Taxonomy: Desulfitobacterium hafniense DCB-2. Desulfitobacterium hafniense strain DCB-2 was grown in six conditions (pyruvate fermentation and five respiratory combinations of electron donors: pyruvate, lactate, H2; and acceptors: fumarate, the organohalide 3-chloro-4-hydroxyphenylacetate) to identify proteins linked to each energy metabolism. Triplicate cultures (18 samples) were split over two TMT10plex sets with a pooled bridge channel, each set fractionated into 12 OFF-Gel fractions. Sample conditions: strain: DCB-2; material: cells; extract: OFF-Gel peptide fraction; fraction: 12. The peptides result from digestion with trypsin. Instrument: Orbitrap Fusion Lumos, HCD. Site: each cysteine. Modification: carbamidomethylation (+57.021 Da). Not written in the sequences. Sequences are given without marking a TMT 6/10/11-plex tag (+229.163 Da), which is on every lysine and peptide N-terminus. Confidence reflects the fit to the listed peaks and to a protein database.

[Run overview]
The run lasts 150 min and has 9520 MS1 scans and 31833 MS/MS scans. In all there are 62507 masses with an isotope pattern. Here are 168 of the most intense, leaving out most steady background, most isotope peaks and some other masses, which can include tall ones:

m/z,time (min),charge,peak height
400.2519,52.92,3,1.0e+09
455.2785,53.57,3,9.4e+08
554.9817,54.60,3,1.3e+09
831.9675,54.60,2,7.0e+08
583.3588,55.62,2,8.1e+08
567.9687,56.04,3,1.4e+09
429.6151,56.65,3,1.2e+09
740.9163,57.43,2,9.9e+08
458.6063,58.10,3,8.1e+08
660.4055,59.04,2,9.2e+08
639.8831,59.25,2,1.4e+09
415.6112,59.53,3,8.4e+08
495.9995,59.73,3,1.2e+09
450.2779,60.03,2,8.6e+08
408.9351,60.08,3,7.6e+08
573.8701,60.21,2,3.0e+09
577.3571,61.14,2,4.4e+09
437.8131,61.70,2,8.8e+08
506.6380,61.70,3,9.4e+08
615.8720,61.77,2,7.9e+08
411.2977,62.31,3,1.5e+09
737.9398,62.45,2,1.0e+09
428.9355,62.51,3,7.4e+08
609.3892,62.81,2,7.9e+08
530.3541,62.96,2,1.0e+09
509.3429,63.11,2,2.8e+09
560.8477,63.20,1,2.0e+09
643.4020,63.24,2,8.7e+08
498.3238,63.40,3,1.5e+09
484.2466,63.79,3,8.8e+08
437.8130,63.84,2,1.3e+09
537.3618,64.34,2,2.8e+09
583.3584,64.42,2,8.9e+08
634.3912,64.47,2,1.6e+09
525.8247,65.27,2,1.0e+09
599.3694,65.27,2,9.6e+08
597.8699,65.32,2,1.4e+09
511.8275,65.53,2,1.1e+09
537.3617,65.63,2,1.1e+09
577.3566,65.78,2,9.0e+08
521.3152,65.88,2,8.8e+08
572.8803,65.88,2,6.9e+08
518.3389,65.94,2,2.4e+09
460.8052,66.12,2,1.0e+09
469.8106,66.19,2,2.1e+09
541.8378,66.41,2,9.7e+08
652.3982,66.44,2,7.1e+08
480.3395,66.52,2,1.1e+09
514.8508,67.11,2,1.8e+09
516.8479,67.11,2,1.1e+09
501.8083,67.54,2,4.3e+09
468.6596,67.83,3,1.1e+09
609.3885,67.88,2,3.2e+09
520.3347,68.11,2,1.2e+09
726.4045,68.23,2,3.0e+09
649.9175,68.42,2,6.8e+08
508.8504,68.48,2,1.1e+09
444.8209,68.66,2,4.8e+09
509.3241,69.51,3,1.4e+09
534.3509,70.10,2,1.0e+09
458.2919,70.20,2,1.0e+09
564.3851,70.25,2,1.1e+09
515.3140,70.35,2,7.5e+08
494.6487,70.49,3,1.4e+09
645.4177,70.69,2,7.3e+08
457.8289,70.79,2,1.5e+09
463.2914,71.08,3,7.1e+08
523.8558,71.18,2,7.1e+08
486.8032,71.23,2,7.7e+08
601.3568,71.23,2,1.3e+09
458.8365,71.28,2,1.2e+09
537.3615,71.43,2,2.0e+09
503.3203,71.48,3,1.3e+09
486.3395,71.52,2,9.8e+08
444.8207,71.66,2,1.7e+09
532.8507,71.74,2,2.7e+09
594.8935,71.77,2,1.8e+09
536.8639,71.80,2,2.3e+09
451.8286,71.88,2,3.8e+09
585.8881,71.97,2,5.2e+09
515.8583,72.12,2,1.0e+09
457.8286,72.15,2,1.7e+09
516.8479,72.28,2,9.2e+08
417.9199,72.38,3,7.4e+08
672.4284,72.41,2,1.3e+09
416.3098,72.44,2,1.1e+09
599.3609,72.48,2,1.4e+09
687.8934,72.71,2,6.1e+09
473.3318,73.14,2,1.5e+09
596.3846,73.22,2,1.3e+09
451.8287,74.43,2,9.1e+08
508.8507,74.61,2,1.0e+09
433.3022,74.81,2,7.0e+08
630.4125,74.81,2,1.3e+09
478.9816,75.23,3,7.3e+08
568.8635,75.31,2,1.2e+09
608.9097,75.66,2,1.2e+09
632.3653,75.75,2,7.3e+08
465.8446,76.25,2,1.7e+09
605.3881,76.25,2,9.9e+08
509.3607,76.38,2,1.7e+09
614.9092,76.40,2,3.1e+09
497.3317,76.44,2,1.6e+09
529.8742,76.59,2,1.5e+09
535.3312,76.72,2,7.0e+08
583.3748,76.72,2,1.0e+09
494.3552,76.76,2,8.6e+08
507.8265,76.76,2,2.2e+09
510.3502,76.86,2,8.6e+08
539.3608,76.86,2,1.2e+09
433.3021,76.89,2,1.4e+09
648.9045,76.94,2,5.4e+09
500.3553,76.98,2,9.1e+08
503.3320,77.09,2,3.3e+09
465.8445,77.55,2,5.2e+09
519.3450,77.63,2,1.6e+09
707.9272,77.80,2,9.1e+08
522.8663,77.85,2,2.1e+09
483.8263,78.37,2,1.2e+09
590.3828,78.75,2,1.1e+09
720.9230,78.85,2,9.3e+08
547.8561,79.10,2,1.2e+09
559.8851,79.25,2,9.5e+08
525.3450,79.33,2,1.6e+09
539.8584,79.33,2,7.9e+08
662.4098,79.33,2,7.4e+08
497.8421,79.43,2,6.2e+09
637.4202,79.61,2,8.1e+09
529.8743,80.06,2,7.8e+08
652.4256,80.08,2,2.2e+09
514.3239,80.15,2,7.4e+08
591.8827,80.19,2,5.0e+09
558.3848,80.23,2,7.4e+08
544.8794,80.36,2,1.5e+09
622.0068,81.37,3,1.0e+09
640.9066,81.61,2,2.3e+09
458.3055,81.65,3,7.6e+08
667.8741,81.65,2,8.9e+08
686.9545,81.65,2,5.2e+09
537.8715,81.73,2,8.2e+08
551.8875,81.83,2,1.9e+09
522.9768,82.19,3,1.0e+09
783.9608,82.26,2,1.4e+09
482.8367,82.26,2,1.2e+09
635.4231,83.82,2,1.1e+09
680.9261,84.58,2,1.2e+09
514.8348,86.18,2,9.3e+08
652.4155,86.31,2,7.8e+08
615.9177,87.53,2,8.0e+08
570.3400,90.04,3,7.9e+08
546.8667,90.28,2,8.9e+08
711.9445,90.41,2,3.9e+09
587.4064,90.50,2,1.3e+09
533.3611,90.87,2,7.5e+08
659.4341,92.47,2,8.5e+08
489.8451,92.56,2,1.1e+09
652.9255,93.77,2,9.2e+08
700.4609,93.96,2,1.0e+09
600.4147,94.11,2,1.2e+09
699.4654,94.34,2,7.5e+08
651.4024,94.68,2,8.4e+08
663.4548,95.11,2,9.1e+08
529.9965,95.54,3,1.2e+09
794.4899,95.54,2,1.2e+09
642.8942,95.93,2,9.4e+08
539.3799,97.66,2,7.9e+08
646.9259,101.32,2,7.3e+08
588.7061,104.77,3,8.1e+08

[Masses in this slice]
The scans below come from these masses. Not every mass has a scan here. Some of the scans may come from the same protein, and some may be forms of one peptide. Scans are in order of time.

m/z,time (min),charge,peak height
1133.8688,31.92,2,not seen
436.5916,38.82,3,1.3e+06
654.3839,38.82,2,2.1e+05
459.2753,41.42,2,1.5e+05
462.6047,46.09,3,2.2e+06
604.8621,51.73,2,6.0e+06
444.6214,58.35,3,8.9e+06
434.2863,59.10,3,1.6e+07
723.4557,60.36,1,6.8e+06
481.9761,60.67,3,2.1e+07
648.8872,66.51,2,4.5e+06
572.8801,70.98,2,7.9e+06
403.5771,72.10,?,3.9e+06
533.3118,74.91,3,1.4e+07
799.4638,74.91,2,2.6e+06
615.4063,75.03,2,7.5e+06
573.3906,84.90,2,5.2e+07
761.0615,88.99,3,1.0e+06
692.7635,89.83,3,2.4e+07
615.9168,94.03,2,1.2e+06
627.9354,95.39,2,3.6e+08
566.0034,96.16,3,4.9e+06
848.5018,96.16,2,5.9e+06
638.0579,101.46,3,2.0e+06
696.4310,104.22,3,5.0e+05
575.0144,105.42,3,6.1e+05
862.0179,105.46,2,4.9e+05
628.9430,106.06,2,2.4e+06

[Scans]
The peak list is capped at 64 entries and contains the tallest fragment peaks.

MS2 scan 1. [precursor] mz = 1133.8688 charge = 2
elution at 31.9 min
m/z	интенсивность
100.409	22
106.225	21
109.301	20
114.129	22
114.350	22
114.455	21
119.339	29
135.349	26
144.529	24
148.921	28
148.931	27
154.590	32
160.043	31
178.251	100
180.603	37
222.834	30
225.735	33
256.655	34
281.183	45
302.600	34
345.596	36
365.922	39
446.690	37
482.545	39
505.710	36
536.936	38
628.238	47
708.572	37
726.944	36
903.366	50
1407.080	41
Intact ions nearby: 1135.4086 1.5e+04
Best hit: unknown

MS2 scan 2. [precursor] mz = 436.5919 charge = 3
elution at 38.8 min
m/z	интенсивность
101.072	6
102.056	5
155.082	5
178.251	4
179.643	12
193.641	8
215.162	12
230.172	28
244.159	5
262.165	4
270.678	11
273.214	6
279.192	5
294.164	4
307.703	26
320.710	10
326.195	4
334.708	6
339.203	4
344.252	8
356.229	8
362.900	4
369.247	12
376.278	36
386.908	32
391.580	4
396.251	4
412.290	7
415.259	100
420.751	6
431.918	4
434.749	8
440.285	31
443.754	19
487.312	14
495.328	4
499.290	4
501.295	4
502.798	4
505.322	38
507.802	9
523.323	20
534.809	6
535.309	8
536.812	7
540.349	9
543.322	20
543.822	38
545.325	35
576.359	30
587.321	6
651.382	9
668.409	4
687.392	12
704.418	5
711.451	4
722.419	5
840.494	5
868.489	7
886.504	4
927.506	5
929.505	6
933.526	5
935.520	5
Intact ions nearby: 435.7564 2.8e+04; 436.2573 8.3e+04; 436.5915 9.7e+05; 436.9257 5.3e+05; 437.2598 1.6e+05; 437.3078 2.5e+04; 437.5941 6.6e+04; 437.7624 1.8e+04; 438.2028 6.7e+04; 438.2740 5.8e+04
Best hit: RAM(ox)QAEK
Reliability: 0.99
Protein: Cell division protein FtsZ (ftsZ, B8FT51)
Ion assignments:
* 376.278 = y1
* 505.322 = y2
* 576.359 = y3
* 704.418 = y4
* 193.641 = b1^2
* 487.312 = y2-H2O
* 244.159 = y2-H2O^2
* 687.392 = y4-NH3
* 440.285 = b2-NH3
* 540.349 = b3-CH4SO
* 587.321 = b3-NH3
* 294.164 = b3-NH3^2
* 668.409 = b4-CH4SO
* 868.489 = b6-CH4SO
* 415.259 = precursor-CH4SO^3
* 101.072 = imm. Q
* 102.056 = imm. E
* 230.172 = intact tag

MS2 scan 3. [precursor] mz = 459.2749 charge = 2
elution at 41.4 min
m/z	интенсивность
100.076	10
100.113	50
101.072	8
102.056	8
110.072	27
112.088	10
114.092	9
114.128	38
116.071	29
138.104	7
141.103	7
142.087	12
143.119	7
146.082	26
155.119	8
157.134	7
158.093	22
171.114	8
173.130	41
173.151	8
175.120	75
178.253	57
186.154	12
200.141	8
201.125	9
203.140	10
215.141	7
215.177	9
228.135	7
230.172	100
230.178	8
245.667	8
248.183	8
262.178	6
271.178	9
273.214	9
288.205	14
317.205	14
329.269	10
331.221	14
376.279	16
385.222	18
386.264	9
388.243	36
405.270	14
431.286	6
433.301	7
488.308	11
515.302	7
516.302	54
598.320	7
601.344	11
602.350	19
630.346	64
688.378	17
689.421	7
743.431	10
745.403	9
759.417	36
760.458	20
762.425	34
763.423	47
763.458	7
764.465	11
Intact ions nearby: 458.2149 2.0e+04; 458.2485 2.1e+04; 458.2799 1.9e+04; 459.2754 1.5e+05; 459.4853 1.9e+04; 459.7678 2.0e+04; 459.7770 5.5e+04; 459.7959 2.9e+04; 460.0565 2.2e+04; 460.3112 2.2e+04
Best hit: SAAGNLR
Reliability: 0.95
Protein: Cell division protein FtsZ (ftsZ, B8FT51)
Ion assignments:
* 175.120 = y1
* 288.205 = y2
* 601.344 = y6
* 317.205 = b1
* 388.243 = b2
* 516.302 = b4
* 630.346 = b5
* 743.431 = b6
* 158.093 = y1-NH3
* 271.178 = y2-NH3
* 385.222 = y3-NH3
* 431.286 = a3
* 488.308 = a4
* 602.350 = a5
* 112.088 = imm. R-NH3
* 230.172 = intact tag

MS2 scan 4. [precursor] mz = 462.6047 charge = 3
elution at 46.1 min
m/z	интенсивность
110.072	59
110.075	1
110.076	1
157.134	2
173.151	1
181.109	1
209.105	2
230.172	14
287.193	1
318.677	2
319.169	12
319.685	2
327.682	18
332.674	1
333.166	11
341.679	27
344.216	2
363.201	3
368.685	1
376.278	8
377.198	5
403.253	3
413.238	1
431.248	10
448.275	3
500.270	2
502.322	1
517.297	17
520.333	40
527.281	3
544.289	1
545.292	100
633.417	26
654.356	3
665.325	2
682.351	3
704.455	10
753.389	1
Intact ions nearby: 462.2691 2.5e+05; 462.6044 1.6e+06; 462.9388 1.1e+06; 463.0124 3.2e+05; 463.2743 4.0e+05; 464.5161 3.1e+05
Best hit: GGSNHAIGSK
Reliability: 0.99
Protein: Urocanate reductase (Dhaf_3782, B8FRN8)
Ion assignments:
* 376.278 = y1
* 520.333 = y3
* 633.417 = y4
* 704.455 = y5
* 287.193 = b1
* 344.216 = b2
* 431.248 = b3
* 545.292 = b4
* 682.351 = b5
* 341.679 = b5^2
* 753.389 = b6
* 377.198 = b6^2
* 502.322 = y3-H2O
* 413.238 = b3-H2O
* 527.281 = b4-H2O
* 665.325 = b5-NH3
* 332.674 = b5-H2O^2
* 333.166 = b5-NH3^2
* 368.685 = b6-NH3^2
* 403.253 = a3
* 517.297 = a4
* 654.356 = a5
* 181.109 = internal-HA-CO
* 209.105 = internal-HA
* 110.072 = imm. H
* 230.172 = intact tag

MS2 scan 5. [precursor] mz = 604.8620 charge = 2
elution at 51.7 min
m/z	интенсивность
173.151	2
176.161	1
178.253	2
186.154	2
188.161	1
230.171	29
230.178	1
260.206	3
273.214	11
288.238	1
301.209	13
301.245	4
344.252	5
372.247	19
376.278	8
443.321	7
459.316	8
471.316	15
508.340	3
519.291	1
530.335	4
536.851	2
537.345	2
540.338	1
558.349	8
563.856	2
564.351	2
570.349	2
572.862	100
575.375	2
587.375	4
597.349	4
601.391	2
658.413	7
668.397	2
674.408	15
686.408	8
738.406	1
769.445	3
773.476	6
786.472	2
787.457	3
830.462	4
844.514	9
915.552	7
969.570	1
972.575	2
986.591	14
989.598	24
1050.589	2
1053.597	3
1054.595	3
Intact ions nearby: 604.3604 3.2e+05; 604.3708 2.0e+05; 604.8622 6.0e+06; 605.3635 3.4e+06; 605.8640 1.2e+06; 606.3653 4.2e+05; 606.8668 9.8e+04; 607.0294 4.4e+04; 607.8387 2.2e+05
Best hit: AAVSQM(ox)K
Reliability: 0.99
Protein: Methyl-accepting chemotaxis sensory transducer (Dhaf_1373, B8G2B1)
Ion assignments:
* 376.278 = y1
* 738.406 = y4
* 301.209 = b1
* 372.247 = b2
* 471.316 = b3
* 558.349 = b4
* 686.408 = b5
* 459.316 = y2-CH4SO
* 587.375 = y3-CH4SO
* 674.408 = y4-CH4SO
* 773.476 = y5-CH4SO
* 844.514 = y6-CH4SO
* 540.338 = b4-H2O
* 668.397 = b5-H2O
* 769.445 = b6-CH4SO
* 273.214 = a1
* 344.252 = a2
* 443.321 = a3
* 658.413 = a5
* 572.862 = precursor-CH4SO^2
* 230.171 = intact tag

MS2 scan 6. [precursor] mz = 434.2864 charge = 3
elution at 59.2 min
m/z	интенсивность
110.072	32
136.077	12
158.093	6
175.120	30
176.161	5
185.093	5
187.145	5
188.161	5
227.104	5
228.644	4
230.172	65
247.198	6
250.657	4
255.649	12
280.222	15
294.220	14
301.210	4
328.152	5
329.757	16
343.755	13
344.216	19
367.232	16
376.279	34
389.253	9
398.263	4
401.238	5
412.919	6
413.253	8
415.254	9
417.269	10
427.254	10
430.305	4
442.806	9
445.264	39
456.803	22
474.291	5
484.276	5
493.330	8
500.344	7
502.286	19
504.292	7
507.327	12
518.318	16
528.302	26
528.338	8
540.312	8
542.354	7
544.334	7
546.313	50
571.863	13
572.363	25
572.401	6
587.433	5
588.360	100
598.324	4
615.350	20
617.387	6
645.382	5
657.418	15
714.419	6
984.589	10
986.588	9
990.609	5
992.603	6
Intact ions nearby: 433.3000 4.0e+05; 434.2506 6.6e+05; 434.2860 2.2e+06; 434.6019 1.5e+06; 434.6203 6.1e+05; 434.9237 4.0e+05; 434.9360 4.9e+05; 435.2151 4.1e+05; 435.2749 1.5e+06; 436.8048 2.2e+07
Best hit: KVPETIR
Reliability: 0.98
Protein: Transcriptional regulator, XRE family (Dhaf_0650, B8FVS9)
Ion assignments:
* 175.120 = y1
* 389.253 = y3
* 615.350 = y5
* 714.419 = y6
* 587.433 = b1
* 294.220 = b1^2
* 343.755 = b2^2
* 456.803 = b4^2
* 507.327 = b5^2
* 158.093 = y1-NH3
* 598.324 = y5-NH3
* 230.172 = intact tag

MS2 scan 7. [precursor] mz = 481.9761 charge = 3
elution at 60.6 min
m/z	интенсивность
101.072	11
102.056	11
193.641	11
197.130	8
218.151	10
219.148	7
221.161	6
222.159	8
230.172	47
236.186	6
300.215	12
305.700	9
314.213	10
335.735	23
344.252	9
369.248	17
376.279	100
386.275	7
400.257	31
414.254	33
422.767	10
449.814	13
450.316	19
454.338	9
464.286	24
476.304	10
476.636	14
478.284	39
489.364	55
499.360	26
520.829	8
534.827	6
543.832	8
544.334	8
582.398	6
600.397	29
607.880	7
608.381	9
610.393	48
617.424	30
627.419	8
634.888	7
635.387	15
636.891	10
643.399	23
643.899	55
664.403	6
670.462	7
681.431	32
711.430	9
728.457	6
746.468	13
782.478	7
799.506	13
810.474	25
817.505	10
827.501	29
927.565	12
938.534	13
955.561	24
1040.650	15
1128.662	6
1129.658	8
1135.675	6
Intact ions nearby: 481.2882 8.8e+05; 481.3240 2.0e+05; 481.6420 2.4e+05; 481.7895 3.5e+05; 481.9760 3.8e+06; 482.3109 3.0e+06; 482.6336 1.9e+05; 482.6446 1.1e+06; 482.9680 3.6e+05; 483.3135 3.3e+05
Best hit: RAAIGEQLK
Reliability: 0.45
Ion assignments:
* 376.279 = y1
* 489.364 = y2
* 617.424 = y3
* 746.468 = y4
* 386.275 = b1
* 193.641 = b1^2
* 827.501 = b6
* 414.254 = b6^2
* 955.561 = b7
* 478.284 = b7^2
* 534.827 = b8^2
* 600.397 = y3-NH3
* 728.457 = y4-H2O
* 681.431 = b5-NH3
* 810.474 = b6-NH3
* 938.534 = b7-NH3
* 799.506 = a6
* 927.565 = a7
* 476.304 = precursor-NH3^3
* 101.072 = imm. Q
* 102.056 = imm. E
* 230.172 = intact tag
* 476.636 = precursor-NH3^3+i

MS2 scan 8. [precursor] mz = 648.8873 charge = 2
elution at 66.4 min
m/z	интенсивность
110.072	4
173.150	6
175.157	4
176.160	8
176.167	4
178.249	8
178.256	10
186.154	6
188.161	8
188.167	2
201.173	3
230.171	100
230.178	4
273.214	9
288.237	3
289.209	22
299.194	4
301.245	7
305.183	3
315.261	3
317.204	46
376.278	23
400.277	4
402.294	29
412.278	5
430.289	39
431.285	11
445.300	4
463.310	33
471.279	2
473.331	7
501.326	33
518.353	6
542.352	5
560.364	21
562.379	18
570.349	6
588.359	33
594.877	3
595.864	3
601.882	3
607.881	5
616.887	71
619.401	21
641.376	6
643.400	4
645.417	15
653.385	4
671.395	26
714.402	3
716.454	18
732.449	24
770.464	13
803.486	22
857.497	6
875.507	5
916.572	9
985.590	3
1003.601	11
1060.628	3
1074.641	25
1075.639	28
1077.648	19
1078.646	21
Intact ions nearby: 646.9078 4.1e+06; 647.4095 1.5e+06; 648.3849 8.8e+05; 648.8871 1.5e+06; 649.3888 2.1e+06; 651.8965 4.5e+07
Best hit: SLASM(ox)VSK
Reliability: 0.99
Protein: Methyl-accepting chemotaxis sensory transducer (Dhaf_1373, B8G2B1)
Ion assignments:
* 376.278 = y1
* 463.310 = y2
* 562.379 = y3
* 317.204 = b1
* 430.289 = b2
* 501.326 = b3
* 588.359 = b4
* 445.300 = y2-H2O
* 645.417 = y4-CH4SO
* 732.449 = y5-CH4SO
* 803.486 = y6-CH4SO
* 916.572 = y7-CH4SO
* 412.278 = b2-H2O
* 570.349 = b4-H2O
* 671.395 = b5-CH4SO
* 770.464 = b6-CH4SO
* 857.497 = b7-CH4SO
* 289.209 = a1
* 402.294 = a2
* 473.331 = a3
* 560.364 = a4
* 616.887 = precursor-CH4SO^2
* 230.171 = intact tag

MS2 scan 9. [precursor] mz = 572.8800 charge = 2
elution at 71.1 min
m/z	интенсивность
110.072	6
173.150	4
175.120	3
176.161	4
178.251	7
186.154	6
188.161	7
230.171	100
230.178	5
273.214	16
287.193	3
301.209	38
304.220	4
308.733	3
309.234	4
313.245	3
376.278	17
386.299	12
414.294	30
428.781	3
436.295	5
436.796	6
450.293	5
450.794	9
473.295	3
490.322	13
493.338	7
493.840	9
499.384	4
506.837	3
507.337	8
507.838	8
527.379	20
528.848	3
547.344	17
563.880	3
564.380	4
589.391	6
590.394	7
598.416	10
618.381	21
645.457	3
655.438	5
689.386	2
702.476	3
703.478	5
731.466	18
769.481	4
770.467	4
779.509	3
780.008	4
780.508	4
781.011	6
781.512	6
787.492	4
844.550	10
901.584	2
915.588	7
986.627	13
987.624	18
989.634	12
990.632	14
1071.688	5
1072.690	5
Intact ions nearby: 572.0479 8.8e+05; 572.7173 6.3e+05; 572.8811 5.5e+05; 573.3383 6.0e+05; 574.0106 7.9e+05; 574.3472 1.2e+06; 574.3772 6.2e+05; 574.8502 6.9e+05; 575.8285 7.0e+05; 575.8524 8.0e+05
Best hit: AILAGNK
Reliability: 0.99
Protein: Beta-lactamase domain protein (Dhaf_3308, B8G2H6)
Ion assignments:
* 376.278 = y1
* 490.322 = y2
* 547.344 = y3
* 618.381 = y4
* 731.466 = y5
* 844.550 = y6
* 301.209 = b1
* 414.294 = b2
* 527.379 = b3
* 598.416 = b4
* 655.438 = b5
* 769.481 = b6
* 473.295 = y2-NH3
* 273.214 = a1
* 386.299 = a2
* 499.384 = a3
* 563.880 = precursor-H2O^2
* 230.171 = intact tag
* 564.380 = precursor-H2O^2+i

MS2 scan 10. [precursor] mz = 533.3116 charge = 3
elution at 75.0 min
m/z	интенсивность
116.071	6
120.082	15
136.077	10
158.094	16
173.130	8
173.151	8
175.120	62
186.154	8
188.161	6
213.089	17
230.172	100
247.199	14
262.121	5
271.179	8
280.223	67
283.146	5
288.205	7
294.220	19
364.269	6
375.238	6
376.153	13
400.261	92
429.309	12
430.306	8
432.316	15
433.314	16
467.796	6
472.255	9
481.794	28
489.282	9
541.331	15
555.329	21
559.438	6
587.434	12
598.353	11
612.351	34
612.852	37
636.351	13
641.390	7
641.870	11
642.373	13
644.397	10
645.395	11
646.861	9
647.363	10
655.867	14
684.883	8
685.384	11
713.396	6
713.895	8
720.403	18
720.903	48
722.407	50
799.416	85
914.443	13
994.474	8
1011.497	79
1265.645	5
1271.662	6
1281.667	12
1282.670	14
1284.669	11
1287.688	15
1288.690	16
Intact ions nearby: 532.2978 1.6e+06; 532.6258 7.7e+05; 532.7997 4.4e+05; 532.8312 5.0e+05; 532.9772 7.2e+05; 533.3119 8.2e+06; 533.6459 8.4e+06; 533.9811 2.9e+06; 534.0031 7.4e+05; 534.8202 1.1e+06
Best hit: KPDYFNSLR
Reliability: 0.99
Protein: Periplasmic binding protein (Dhaf_0343, B8G1N7)
Ion assignments:
* 175.120 = y1
* 288.205 = y2
* 375.238 = y3
* 489.282 = y4
* 636.351 = y5
* 799.416 = y6
* 914.443 = y7
* 1011.497 = y8
* 587.434 = b1
* 294.220 = b1^2
* 400.261 = b3^2
* 481.794 = b4^2
* 555.329 = b5^2
* 612.351 = b6^2
* 655.867 = b7^2
* 158.094 = y1-NH3
* 271.179 = y2-NH3
* 472.255 = y4-NH3
* 994.474 = y8-NH3
* 646.861 = b7-H2O^2
* 559.438 = a1
* 213.089 = internal-PD
* 262.121 = internal-FN
* 376.153 = internal-PDY
* 120.082 = imm. F
* 136.077 = imm. Y
* 230.172 = intact tag
* 612.852 = b6^2+i
* 647.363 = b7-H2O^2+i

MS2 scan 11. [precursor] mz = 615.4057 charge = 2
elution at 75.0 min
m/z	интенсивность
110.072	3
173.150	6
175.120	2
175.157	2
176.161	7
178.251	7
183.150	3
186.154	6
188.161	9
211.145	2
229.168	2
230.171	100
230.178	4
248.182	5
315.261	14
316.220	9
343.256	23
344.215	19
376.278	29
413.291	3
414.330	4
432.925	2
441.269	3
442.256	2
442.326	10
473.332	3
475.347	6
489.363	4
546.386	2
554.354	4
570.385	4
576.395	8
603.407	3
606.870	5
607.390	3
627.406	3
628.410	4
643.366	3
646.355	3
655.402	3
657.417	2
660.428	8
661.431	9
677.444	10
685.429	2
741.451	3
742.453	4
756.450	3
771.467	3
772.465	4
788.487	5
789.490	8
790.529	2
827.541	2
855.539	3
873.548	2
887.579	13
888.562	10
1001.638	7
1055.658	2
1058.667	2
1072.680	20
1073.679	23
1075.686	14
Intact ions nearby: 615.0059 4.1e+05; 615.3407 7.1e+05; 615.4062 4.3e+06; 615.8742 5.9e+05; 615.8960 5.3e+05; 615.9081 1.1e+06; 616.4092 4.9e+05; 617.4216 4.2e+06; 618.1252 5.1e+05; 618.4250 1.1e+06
Best hit: LVQGGGLK
Reliability: 0.99
Protein: Transcriptional regulator, CdaR (Dhaf_4574, B8FWS7)
Ion assignments:
* 376.278 = y1
* 489.363 = y2
* 546.386 = y3
* 603.407 = y4
* 660.428 = y5
* 788.487 = y6
* 343.256 = b1
* 442.326 = b2
* 570.385 = b3
* 627.406 = b4
* 741.451 = b6
* 771.467 = y6-NH3
* 315.261 = a1
* 414.330 = a2
* 230.171 = intact tag
Probable second peptide in the scan: NPLTTVK (2+), giving b2 441.269, y2 475.347, b3 554.354, y3 576.395, b4 655.402, y4 677.444, b5 756.450, y5 790.529, y6 887.579

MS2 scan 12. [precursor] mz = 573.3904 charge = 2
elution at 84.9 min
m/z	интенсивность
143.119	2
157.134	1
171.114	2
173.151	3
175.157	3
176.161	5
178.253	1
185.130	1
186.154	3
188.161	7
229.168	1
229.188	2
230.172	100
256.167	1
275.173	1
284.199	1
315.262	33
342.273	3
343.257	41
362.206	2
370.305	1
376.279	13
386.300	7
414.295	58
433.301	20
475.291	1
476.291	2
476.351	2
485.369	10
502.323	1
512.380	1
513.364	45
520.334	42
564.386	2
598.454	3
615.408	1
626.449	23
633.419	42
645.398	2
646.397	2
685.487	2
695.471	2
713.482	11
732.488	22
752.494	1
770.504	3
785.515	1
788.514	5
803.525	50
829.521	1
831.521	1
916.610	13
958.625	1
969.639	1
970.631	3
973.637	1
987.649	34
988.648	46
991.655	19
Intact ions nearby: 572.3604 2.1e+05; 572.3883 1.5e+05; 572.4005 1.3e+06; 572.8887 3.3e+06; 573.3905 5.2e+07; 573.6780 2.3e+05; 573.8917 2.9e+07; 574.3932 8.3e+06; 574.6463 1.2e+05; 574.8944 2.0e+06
Best hit: IAVLSGK
Reliability: 0.99
Protein: 4Fe-4S ferredoxin iron-sulfur binding domain protein (Dhaf_1983, B8FRA8)
Ion assignments:
* 376.279 = y1
* 433.301 = y2
* 520.334 = y3
* 633.419 = y4
* 732.488 = y5
* 803.525 = y6
* 343.257 = b1
* 414.295 = b2
* 513.364 = b3
* 626.449 = b4
* 713.482 = b5
* 770.504 = b6
* 502.323 = y3-H2O
* 615.408 = y4-H2O
* 785.515 = y6-H2O
* 695.471 = b5-H2O
* 752.494 = b6-H2O
* 315.262 = a1
* 386.300 = a2
* 485.369 = a3
* 598.454 = a4
* 685.487 = a5
* 564.386 = precursor-H2O^2
* 143.119 = internal-AV-CO
* 171.114 = internal-AV
* 284.199 = internal-AVL
* 230.172 = intact tag

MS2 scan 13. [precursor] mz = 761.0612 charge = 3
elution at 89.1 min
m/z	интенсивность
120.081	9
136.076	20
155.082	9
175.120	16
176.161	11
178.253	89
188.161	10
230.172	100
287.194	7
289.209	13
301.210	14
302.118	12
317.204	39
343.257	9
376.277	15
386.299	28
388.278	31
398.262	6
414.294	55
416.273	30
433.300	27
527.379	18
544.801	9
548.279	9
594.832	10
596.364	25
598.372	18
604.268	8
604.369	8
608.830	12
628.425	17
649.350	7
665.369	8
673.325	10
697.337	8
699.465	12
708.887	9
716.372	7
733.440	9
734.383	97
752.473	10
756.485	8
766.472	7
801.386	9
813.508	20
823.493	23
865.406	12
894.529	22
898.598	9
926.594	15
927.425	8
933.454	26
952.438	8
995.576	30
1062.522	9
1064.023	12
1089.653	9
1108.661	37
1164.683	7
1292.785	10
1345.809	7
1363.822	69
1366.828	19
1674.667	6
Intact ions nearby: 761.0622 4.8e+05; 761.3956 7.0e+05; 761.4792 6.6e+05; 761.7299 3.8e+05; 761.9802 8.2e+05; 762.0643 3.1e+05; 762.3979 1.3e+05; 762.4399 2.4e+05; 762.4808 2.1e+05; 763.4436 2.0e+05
Best hit: unassigned

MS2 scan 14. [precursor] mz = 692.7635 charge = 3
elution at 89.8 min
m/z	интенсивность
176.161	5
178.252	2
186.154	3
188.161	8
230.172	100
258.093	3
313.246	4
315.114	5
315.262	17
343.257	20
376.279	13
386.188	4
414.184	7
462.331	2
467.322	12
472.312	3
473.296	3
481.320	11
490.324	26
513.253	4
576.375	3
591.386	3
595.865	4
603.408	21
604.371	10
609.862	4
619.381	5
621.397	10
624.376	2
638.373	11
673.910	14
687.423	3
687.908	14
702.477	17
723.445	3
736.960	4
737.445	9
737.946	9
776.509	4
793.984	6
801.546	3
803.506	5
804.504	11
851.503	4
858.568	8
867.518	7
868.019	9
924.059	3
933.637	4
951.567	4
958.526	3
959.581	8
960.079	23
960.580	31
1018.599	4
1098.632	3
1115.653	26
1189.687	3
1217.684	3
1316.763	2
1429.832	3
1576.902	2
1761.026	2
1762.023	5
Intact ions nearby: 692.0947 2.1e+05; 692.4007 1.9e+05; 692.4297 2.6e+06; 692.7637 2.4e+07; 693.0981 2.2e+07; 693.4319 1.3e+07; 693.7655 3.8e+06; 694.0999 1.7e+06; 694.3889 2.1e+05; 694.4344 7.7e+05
Best hit: IFNKPCGVVLNK
Reliability: 0.99
Protein: 4Fe-4S ferredoxin iron-sulfur binding domain protein (Dhaf_1983, B8FRA8)
Ion assignments:
* 376.279 = y1
* 603.408 = y3
* 702.477 = y4
* 801.546 = y5
* 858.568 = y6
* 1018.599 = y7
* 1115.653 = y8
* 736.960 = y9^2
* 867.518 = y11^2
* 343.257 = b1
* 490.324 = b2
* 604.371 = b3
* 481.320 = b4^2
* 609.862 = b6^2
* 638.373 = b7^2
* 687.908 = b8^2
* 737.445 = b9^2
* 793.984 = b10^2
* 473.296 = y2-NH3
* 1098.632 = y8-NH3
* 472.312 = b2-H2O
* 315.262 = a1
* 462.331 = a2
* 576.375 = a3
* 258.093 = internal-PC
* 315.114 = internal-PCG
* 414.184 = internal-PCGV
* 513.253 = internal-PCGVV
* 619.381 = internal-FNK
* 230.172 = intact tag
* 737.946 = b9^2+i
* 868.019 = y11^2+i

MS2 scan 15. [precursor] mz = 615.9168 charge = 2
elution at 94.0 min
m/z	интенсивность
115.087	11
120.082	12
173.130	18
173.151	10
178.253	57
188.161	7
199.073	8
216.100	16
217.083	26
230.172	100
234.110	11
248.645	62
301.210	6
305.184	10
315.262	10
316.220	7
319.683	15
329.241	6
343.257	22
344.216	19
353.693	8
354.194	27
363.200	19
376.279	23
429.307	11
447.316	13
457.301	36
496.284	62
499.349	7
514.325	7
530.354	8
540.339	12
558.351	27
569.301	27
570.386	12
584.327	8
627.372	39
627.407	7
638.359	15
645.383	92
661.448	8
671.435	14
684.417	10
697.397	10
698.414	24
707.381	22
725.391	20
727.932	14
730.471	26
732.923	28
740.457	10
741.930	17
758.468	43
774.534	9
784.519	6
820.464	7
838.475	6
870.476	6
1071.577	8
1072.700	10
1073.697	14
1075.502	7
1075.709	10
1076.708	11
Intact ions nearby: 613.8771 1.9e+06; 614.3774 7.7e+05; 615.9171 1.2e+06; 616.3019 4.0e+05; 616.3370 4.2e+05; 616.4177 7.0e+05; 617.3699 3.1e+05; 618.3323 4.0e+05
Best hit: NLLTLAK
Reliability: 0.90
Protein: histidine kinase (Dhaf_2302, B8FT99)
Ion assignments:
* 376.279 = y1
* 447.316 = y2
* 661.448 = y4
* 774.534 = y5
* 344.216 = b1
* 457.301 = b2
* 570.386 = b3
* 671.435 = b4
* 784.519 = b5
* 316.220 = a1
* 429.307 = a2
* 230.172 = intact tag

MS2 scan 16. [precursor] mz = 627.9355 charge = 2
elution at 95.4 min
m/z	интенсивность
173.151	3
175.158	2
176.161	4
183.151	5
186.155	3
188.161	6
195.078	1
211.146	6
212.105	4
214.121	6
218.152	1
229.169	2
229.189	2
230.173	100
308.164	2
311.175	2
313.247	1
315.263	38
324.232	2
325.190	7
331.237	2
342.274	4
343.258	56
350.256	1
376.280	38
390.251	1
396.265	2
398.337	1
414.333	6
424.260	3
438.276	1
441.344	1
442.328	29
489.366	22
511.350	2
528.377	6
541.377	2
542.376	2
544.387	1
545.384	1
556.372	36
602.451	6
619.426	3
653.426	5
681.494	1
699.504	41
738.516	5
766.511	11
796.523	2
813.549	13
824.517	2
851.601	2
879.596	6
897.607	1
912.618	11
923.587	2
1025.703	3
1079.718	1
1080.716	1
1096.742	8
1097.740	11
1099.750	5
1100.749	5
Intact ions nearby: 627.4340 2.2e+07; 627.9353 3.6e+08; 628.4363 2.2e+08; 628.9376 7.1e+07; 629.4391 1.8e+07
Best hit: IVNPLIK
Reliability: 0.99
Protein: Flotillin-like protein FloA (floA, B8FYJ9)
Ion assignments:
* 376.280 = y1
* 489.366 = y2
* 602.451 = y3
* 699.504 = y4
* 350.256 = y4^2
* 813.549 = y5
* 912.618 = y6
* 343.258 = b1
* 442.328 = b2
* 556.372 = b3
* 653.426 = b4
* 766.511 = b5
* 879.596 = b6
* 681.494 = y4-H2O
* 796.523 = y5-NH3
* 315.263 = a1
* 414.333 = a2
* 528.377 = a3
* 738.516 = a5
* 851.601 = a6
* 619.426 = precursor-NH3^2
* 183.151 = internal-PL-CO
* 211.146 = internal-PL
* 212.105 = internal-NP
* 214.121 = internal-VN
* 311.175 = internal-VNP
* 324.232 = internal-PLI
* 325.190 = internal-NPL
* 424.260 = internal-VNPL
* 438.276 = internal-NPLI
* 230.173 = intact tag

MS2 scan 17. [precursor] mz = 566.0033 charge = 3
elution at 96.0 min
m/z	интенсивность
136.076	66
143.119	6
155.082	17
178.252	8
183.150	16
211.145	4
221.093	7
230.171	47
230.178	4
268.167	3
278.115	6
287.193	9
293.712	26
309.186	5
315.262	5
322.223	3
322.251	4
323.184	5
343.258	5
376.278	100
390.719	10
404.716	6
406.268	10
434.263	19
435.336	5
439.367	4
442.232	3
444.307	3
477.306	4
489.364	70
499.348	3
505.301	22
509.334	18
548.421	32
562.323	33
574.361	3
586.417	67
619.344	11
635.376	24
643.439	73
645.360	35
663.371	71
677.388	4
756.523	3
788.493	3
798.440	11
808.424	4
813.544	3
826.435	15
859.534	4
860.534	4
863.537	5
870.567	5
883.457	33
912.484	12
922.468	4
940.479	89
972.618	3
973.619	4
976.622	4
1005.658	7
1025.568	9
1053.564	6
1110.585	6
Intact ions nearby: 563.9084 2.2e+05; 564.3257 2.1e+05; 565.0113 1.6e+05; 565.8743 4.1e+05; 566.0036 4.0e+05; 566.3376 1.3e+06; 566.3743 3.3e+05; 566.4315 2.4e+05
Best hit: GFAGTYGGLGPLK
Reliability: 0.99
Protein: Periplasmic binding protein (Dhaf_0343, B8G1N7)
Ion assignments:
* 376.278 = y1
* 489.364 = y2
* 586.417 = y3
* 293.712 = y3^2
* 643.439 = y4
* 322.223 = y4^2
* 756.523 = y5
* 813.544 = y6
* 870.567 = y7
* 287.193 = b1
* 434.263 = b2
* 505.301 = b3
* 562.323 = b4
* 663.371 = b5
* 826.435 = b6
* 883.457 = b7
* 940.479 = b8
* 1053.564 = b9
* 1110.585 = b10
* 645.360 = b5-H2O
* 808.424 = b6-H2O
* 922.468 = b8-H2O
* 406.268 = a2
* 477.306 = a3
* 635.376 = a5
* 798.440 = a6
* 912.484 = a8
* 1025.568 = a9
* 155.082 = internal-GP
* 183.150 = internal-PL-CO
* 211.145 = internal-PL
* 221.093 = internal-YG
* 268.167 = internal-LGP
* 278.115 = internal-YGG
* 136.076 = imm. Y
* 230.171 = intact tag

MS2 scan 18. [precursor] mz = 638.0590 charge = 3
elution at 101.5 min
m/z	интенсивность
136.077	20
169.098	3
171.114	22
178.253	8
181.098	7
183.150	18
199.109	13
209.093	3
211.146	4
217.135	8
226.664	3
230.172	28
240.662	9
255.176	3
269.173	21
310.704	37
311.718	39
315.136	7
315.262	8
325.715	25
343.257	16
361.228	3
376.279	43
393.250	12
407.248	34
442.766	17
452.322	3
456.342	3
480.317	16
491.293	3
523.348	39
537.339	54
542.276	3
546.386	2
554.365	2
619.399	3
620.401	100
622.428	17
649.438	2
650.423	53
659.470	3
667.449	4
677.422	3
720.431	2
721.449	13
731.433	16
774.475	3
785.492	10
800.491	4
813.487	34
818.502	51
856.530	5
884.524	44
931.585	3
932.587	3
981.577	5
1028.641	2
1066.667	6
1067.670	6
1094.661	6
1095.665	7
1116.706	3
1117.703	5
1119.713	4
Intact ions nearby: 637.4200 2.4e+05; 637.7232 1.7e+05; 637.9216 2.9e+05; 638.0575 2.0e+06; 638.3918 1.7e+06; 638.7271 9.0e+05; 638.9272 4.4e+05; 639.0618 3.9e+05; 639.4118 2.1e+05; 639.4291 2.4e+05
Best hit: LHGIYAPIPTPFK
Reliability: 0.99
Protein: Dihydrodipicolinate synthetase (Dhaf_1978, B8FRA3)
Ion assignments:
* 376.279 = y1
* 523.348 = y2
* 620.401 = y3
* 310.704 = y3^2
* 721.449 = y4
* 361.228 = y4^2
* 818.502 = y5
* 931.585 = y6
* 1028.641 = y7
* 343.257 = b1
* 480.317 = b2
* 240.662 = b2^2
* 537.339 = b3
* 269.173 = b3^2
* 650.423 = b4
* 325.715 = b4^2
* 813.487 = b5
* 407.248 = b5^2
* 884.524 = b6
* 442.766 = b6^2
* 981.577 = b7
* 491.293 = b7^2
* 1094.661 = b8
* 800.491 = y5-H2O
* 315.262 = a1
* 452.322 = a2
* 622.428 = a4
* 785.492 = a5
* 856.530 = a6
* 1066.667 = a8
* 169.098 = internal-AP
* 171.114 = internal-GI
* 181.098 = internal-PT-H2O
* 183.150 = internal-PI-CO
* 199.109 = internal-PT
* 211.146 = internal-PI
* 136.077 = imm. Y
* 230.172 = intact tag
* 932.587 = y6+i
* 1067.670 = a8+i
* 1095.665 = b8+i

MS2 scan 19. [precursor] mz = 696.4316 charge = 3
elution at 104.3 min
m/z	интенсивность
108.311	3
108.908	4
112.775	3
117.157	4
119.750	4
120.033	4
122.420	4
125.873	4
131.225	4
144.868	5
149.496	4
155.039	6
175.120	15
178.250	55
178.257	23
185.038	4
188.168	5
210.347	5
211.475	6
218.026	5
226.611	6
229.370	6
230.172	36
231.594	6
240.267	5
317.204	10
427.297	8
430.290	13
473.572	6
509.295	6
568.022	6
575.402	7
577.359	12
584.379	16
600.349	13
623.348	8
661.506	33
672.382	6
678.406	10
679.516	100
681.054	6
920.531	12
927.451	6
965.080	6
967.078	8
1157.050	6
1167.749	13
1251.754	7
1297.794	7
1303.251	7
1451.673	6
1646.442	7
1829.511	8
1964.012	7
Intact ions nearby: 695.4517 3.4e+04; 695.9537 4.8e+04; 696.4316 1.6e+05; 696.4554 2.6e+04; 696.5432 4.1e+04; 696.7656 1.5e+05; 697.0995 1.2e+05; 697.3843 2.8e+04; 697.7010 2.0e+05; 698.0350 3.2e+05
Best hit: SLFTLEPLKPQLSR
Reliability: 0.90
Protein: Flagellar biosynthetic protein FlhB (flhB, B8FTQ2)
Ion assignments:
* 175.120 = y1
* 600.349 = y5
* 1167.749 = y8
* 584.379 = y8^2
* 317.204 = b1
* 430.290 = b2
* 577.359 = b3
* 678.406 = b4
* 920.531 = b6
* 230.172 = intact tag

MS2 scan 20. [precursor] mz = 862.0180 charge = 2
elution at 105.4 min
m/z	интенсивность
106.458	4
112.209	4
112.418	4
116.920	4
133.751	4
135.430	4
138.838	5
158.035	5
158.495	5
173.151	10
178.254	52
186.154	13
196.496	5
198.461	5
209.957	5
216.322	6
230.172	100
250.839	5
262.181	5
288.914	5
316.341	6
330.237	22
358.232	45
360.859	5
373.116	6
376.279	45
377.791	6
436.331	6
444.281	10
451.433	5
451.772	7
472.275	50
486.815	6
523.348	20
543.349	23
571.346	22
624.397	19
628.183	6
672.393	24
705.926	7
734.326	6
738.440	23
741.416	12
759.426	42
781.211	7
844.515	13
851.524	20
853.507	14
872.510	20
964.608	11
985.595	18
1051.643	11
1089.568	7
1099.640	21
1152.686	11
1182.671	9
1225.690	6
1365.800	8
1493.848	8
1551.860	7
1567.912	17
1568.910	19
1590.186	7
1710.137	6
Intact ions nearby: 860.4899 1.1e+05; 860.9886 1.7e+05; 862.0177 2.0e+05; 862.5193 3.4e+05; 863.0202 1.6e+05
Best hit: QNVTSLLNTFK
Reliability: 0.99
Protein: Transcriptional regulator, Crp/Fnr family (Dhaf_3158, B8G1C8)
Ion assignments:
* 376.279 = y1
* 523.348 = y2
* 624.397 = y3
* 738.440 = y4
* 851.524 = y5
* 964.608 = y6
* 1051.643 = y7
* 1152.686 = y8
* 1365.800 = y10
* 358.232 = b1
* 472.275 = b2
* 571.346 = b3
* 672.393 = b4
* 759.426 = b5
* 872.510 = b6
* 985.595 = b7
* 1099.640 = b8
* 741.416 = b5-H2O
* 1182.671 = b9-H2O
* 330.237 = a1
* 444.281 = a2
* 543.349 = a3
* 844.515 = a6
* 853.507 = precursor-NH3^2
* 230.172 = intact tag

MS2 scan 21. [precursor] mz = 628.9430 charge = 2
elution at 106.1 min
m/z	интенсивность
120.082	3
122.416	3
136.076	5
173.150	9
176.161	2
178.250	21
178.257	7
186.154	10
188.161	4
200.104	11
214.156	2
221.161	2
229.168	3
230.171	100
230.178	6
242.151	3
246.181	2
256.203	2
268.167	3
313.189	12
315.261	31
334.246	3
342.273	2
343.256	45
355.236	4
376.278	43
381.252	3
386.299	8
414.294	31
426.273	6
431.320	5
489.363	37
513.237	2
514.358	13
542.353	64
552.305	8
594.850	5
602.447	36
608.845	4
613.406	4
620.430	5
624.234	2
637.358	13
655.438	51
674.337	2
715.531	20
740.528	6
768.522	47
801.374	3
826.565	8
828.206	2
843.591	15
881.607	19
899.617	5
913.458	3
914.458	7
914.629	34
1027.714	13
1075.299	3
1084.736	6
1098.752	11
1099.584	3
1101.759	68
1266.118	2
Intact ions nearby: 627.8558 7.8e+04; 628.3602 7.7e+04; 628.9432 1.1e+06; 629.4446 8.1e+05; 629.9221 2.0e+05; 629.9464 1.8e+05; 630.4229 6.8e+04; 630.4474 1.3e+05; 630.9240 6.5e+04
Best hit: LAQLLIK
Reliability: 0.99
Protein: Transcriptional regulator, Crp/Fnr family (Dhaf_3158, B8G1C8)
Ion assignments:
* 376.278 = y1
* 489.363 = y2
* 602.447 = y3
* 715.531 = y4
* 843.591 = y5
* 914.629 = y6
* 343.256 = b1
* 414.294 = b2
* 542.353 = b3
* 655.438 = b4
* 768.522 = b5
* 881.607 = b6
* 826.565 = y5-NH3
* 315.261 = a1
* 386.299 = a2
* 514.358 = a3
* 740.528 = a5
* 620.430 = precursor-NH3^2
* 200.104 = internal-AQ
* 214.156 = internal-QL-CO
* 242.151 = internal-QL
* 313.189 = internal-AQL
* 355.236 = internal-QLL
* 426.273 = internal-AQLL
* 230.171 = intact tag

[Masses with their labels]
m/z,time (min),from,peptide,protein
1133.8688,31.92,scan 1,not assigned,-
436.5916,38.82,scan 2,RAM(ox)QAEK,ftsZ
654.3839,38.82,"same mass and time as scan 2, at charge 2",RAM(ox)QAEK,ftsZ
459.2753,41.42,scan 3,SAAGNLR,ftsZ
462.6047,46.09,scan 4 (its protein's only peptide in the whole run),GGSNHAIGSK,Urocanate reductase (B8FRN8) (rests on one peptide)
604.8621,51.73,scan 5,AAVSQM(ox)K,Methyl-accepting chemotaxis sensory transducer (B8G2B1)
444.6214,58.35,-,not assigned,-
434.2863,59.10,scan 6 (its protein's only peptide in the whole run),KVPETIR,"Transcriptional regulator, XRE family (B8FVS9) (rests on one peptide)"
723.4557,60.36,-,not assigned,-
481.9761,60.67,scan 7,RAAIGEQLK (only a guess),-
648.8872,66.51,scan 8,SLASM(ox)VSK,Methyl-accepting chemotaxis sensory transducer (B8G2B1)
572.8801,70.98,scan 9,AILAGNK,Beta-lactamase domain protein (B8G2H6)
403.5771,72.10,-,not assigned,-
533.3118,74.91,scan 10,KPDYFNSLR,Periplasmic binding protein (B8G1N7)
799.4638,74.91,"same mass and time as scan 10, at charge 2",KPDYFNSLR,Periplasmic binding protein (B8G1N7)
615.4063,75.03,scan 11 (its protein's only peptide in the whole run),LVQGGGLK,"Transcriptional regulator, CdaR (B8FWS7) (rests on one peptide)"
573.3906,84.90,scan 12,IAVLSGK,4Fe-4S ferredoxin iron-sulfur binding domain protein (B8FRA8)
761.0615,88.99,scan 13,not assigned,-
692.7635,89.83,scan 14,IFNKPCGVVLNK,4Fe-4S ferredoxin iron-sulfur binding domain protein (B8FRA8)
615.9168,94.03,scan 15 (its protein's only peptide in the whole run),NLLTLAK,histidine kinase (B8FT99) (rests on one peptide)
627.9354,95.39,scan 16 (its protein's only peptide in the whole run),IVNPLIK,floA (rests on one peptide)
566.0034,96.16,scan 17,GFAGTYGGLGPLK,Periplasmic binding protein (B8G1N7)
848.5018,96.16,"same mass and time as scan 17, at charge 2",GFAGTYGGLGPLK,Periplasmic binding protein (B8G1N7)
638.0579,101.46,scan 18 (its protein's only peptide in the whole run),LHGIYAPIPTPFK,Dihydrodipicolinate synthetase (B8FRA3) (rests on one peptide)
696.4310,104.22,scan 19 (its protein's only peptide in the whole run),SLFTLEPLKPQLSR,flhB (rests on one peptide)
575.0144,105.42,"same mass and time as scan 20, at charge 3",QNVTSLLNTFK,"Transcriptional regulator, Crp/Fnr family (B8G1C8)"
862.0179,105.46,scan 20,QNVTSLLNTFK,"Transcriptional regulator, Crp/Fnr family (B8G1C8)"
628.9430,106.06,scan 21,LAQLLIK,"Transcriptional regulator, Crp/Fnr family (B8G1C8)"

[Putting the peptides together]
- Scans 2 and 3: 2 peptides of Cell division protein FtsZ (ftsZ, B8FT51). These scans cover residues 143-149 and 320-326 of its 353 residues.
- Scans 5 and 8: 2 peptides of Methyl-accepting chemotaxis sensory transducer (Dhaf_1373, B8G2B1). These scans cover residues 184-191 and 358-364 of its 571 residues.
- Scans 10 and 17: 2 peptides of Periplasmic binding protein (Dhaf_0343, B8G1N7). These scans cover residues 226-238 and 287-295 of its 373 residues.
- Scans 12 and 14: 2 peptides of 4Fe-4S ferredoxin iron-sulfur binding domain protein (Dhaf_1983, B8FRA8). These scans cover residues 3-9 and 211-222 of its 291 residues.
- Scans 20 and 21: 2 peptides of Transcriptional regulator, Crp/Fnr family (Dhaf_3158, B8G1C8). These scans cover residues 149-155 and 188-198 of its 223 residues.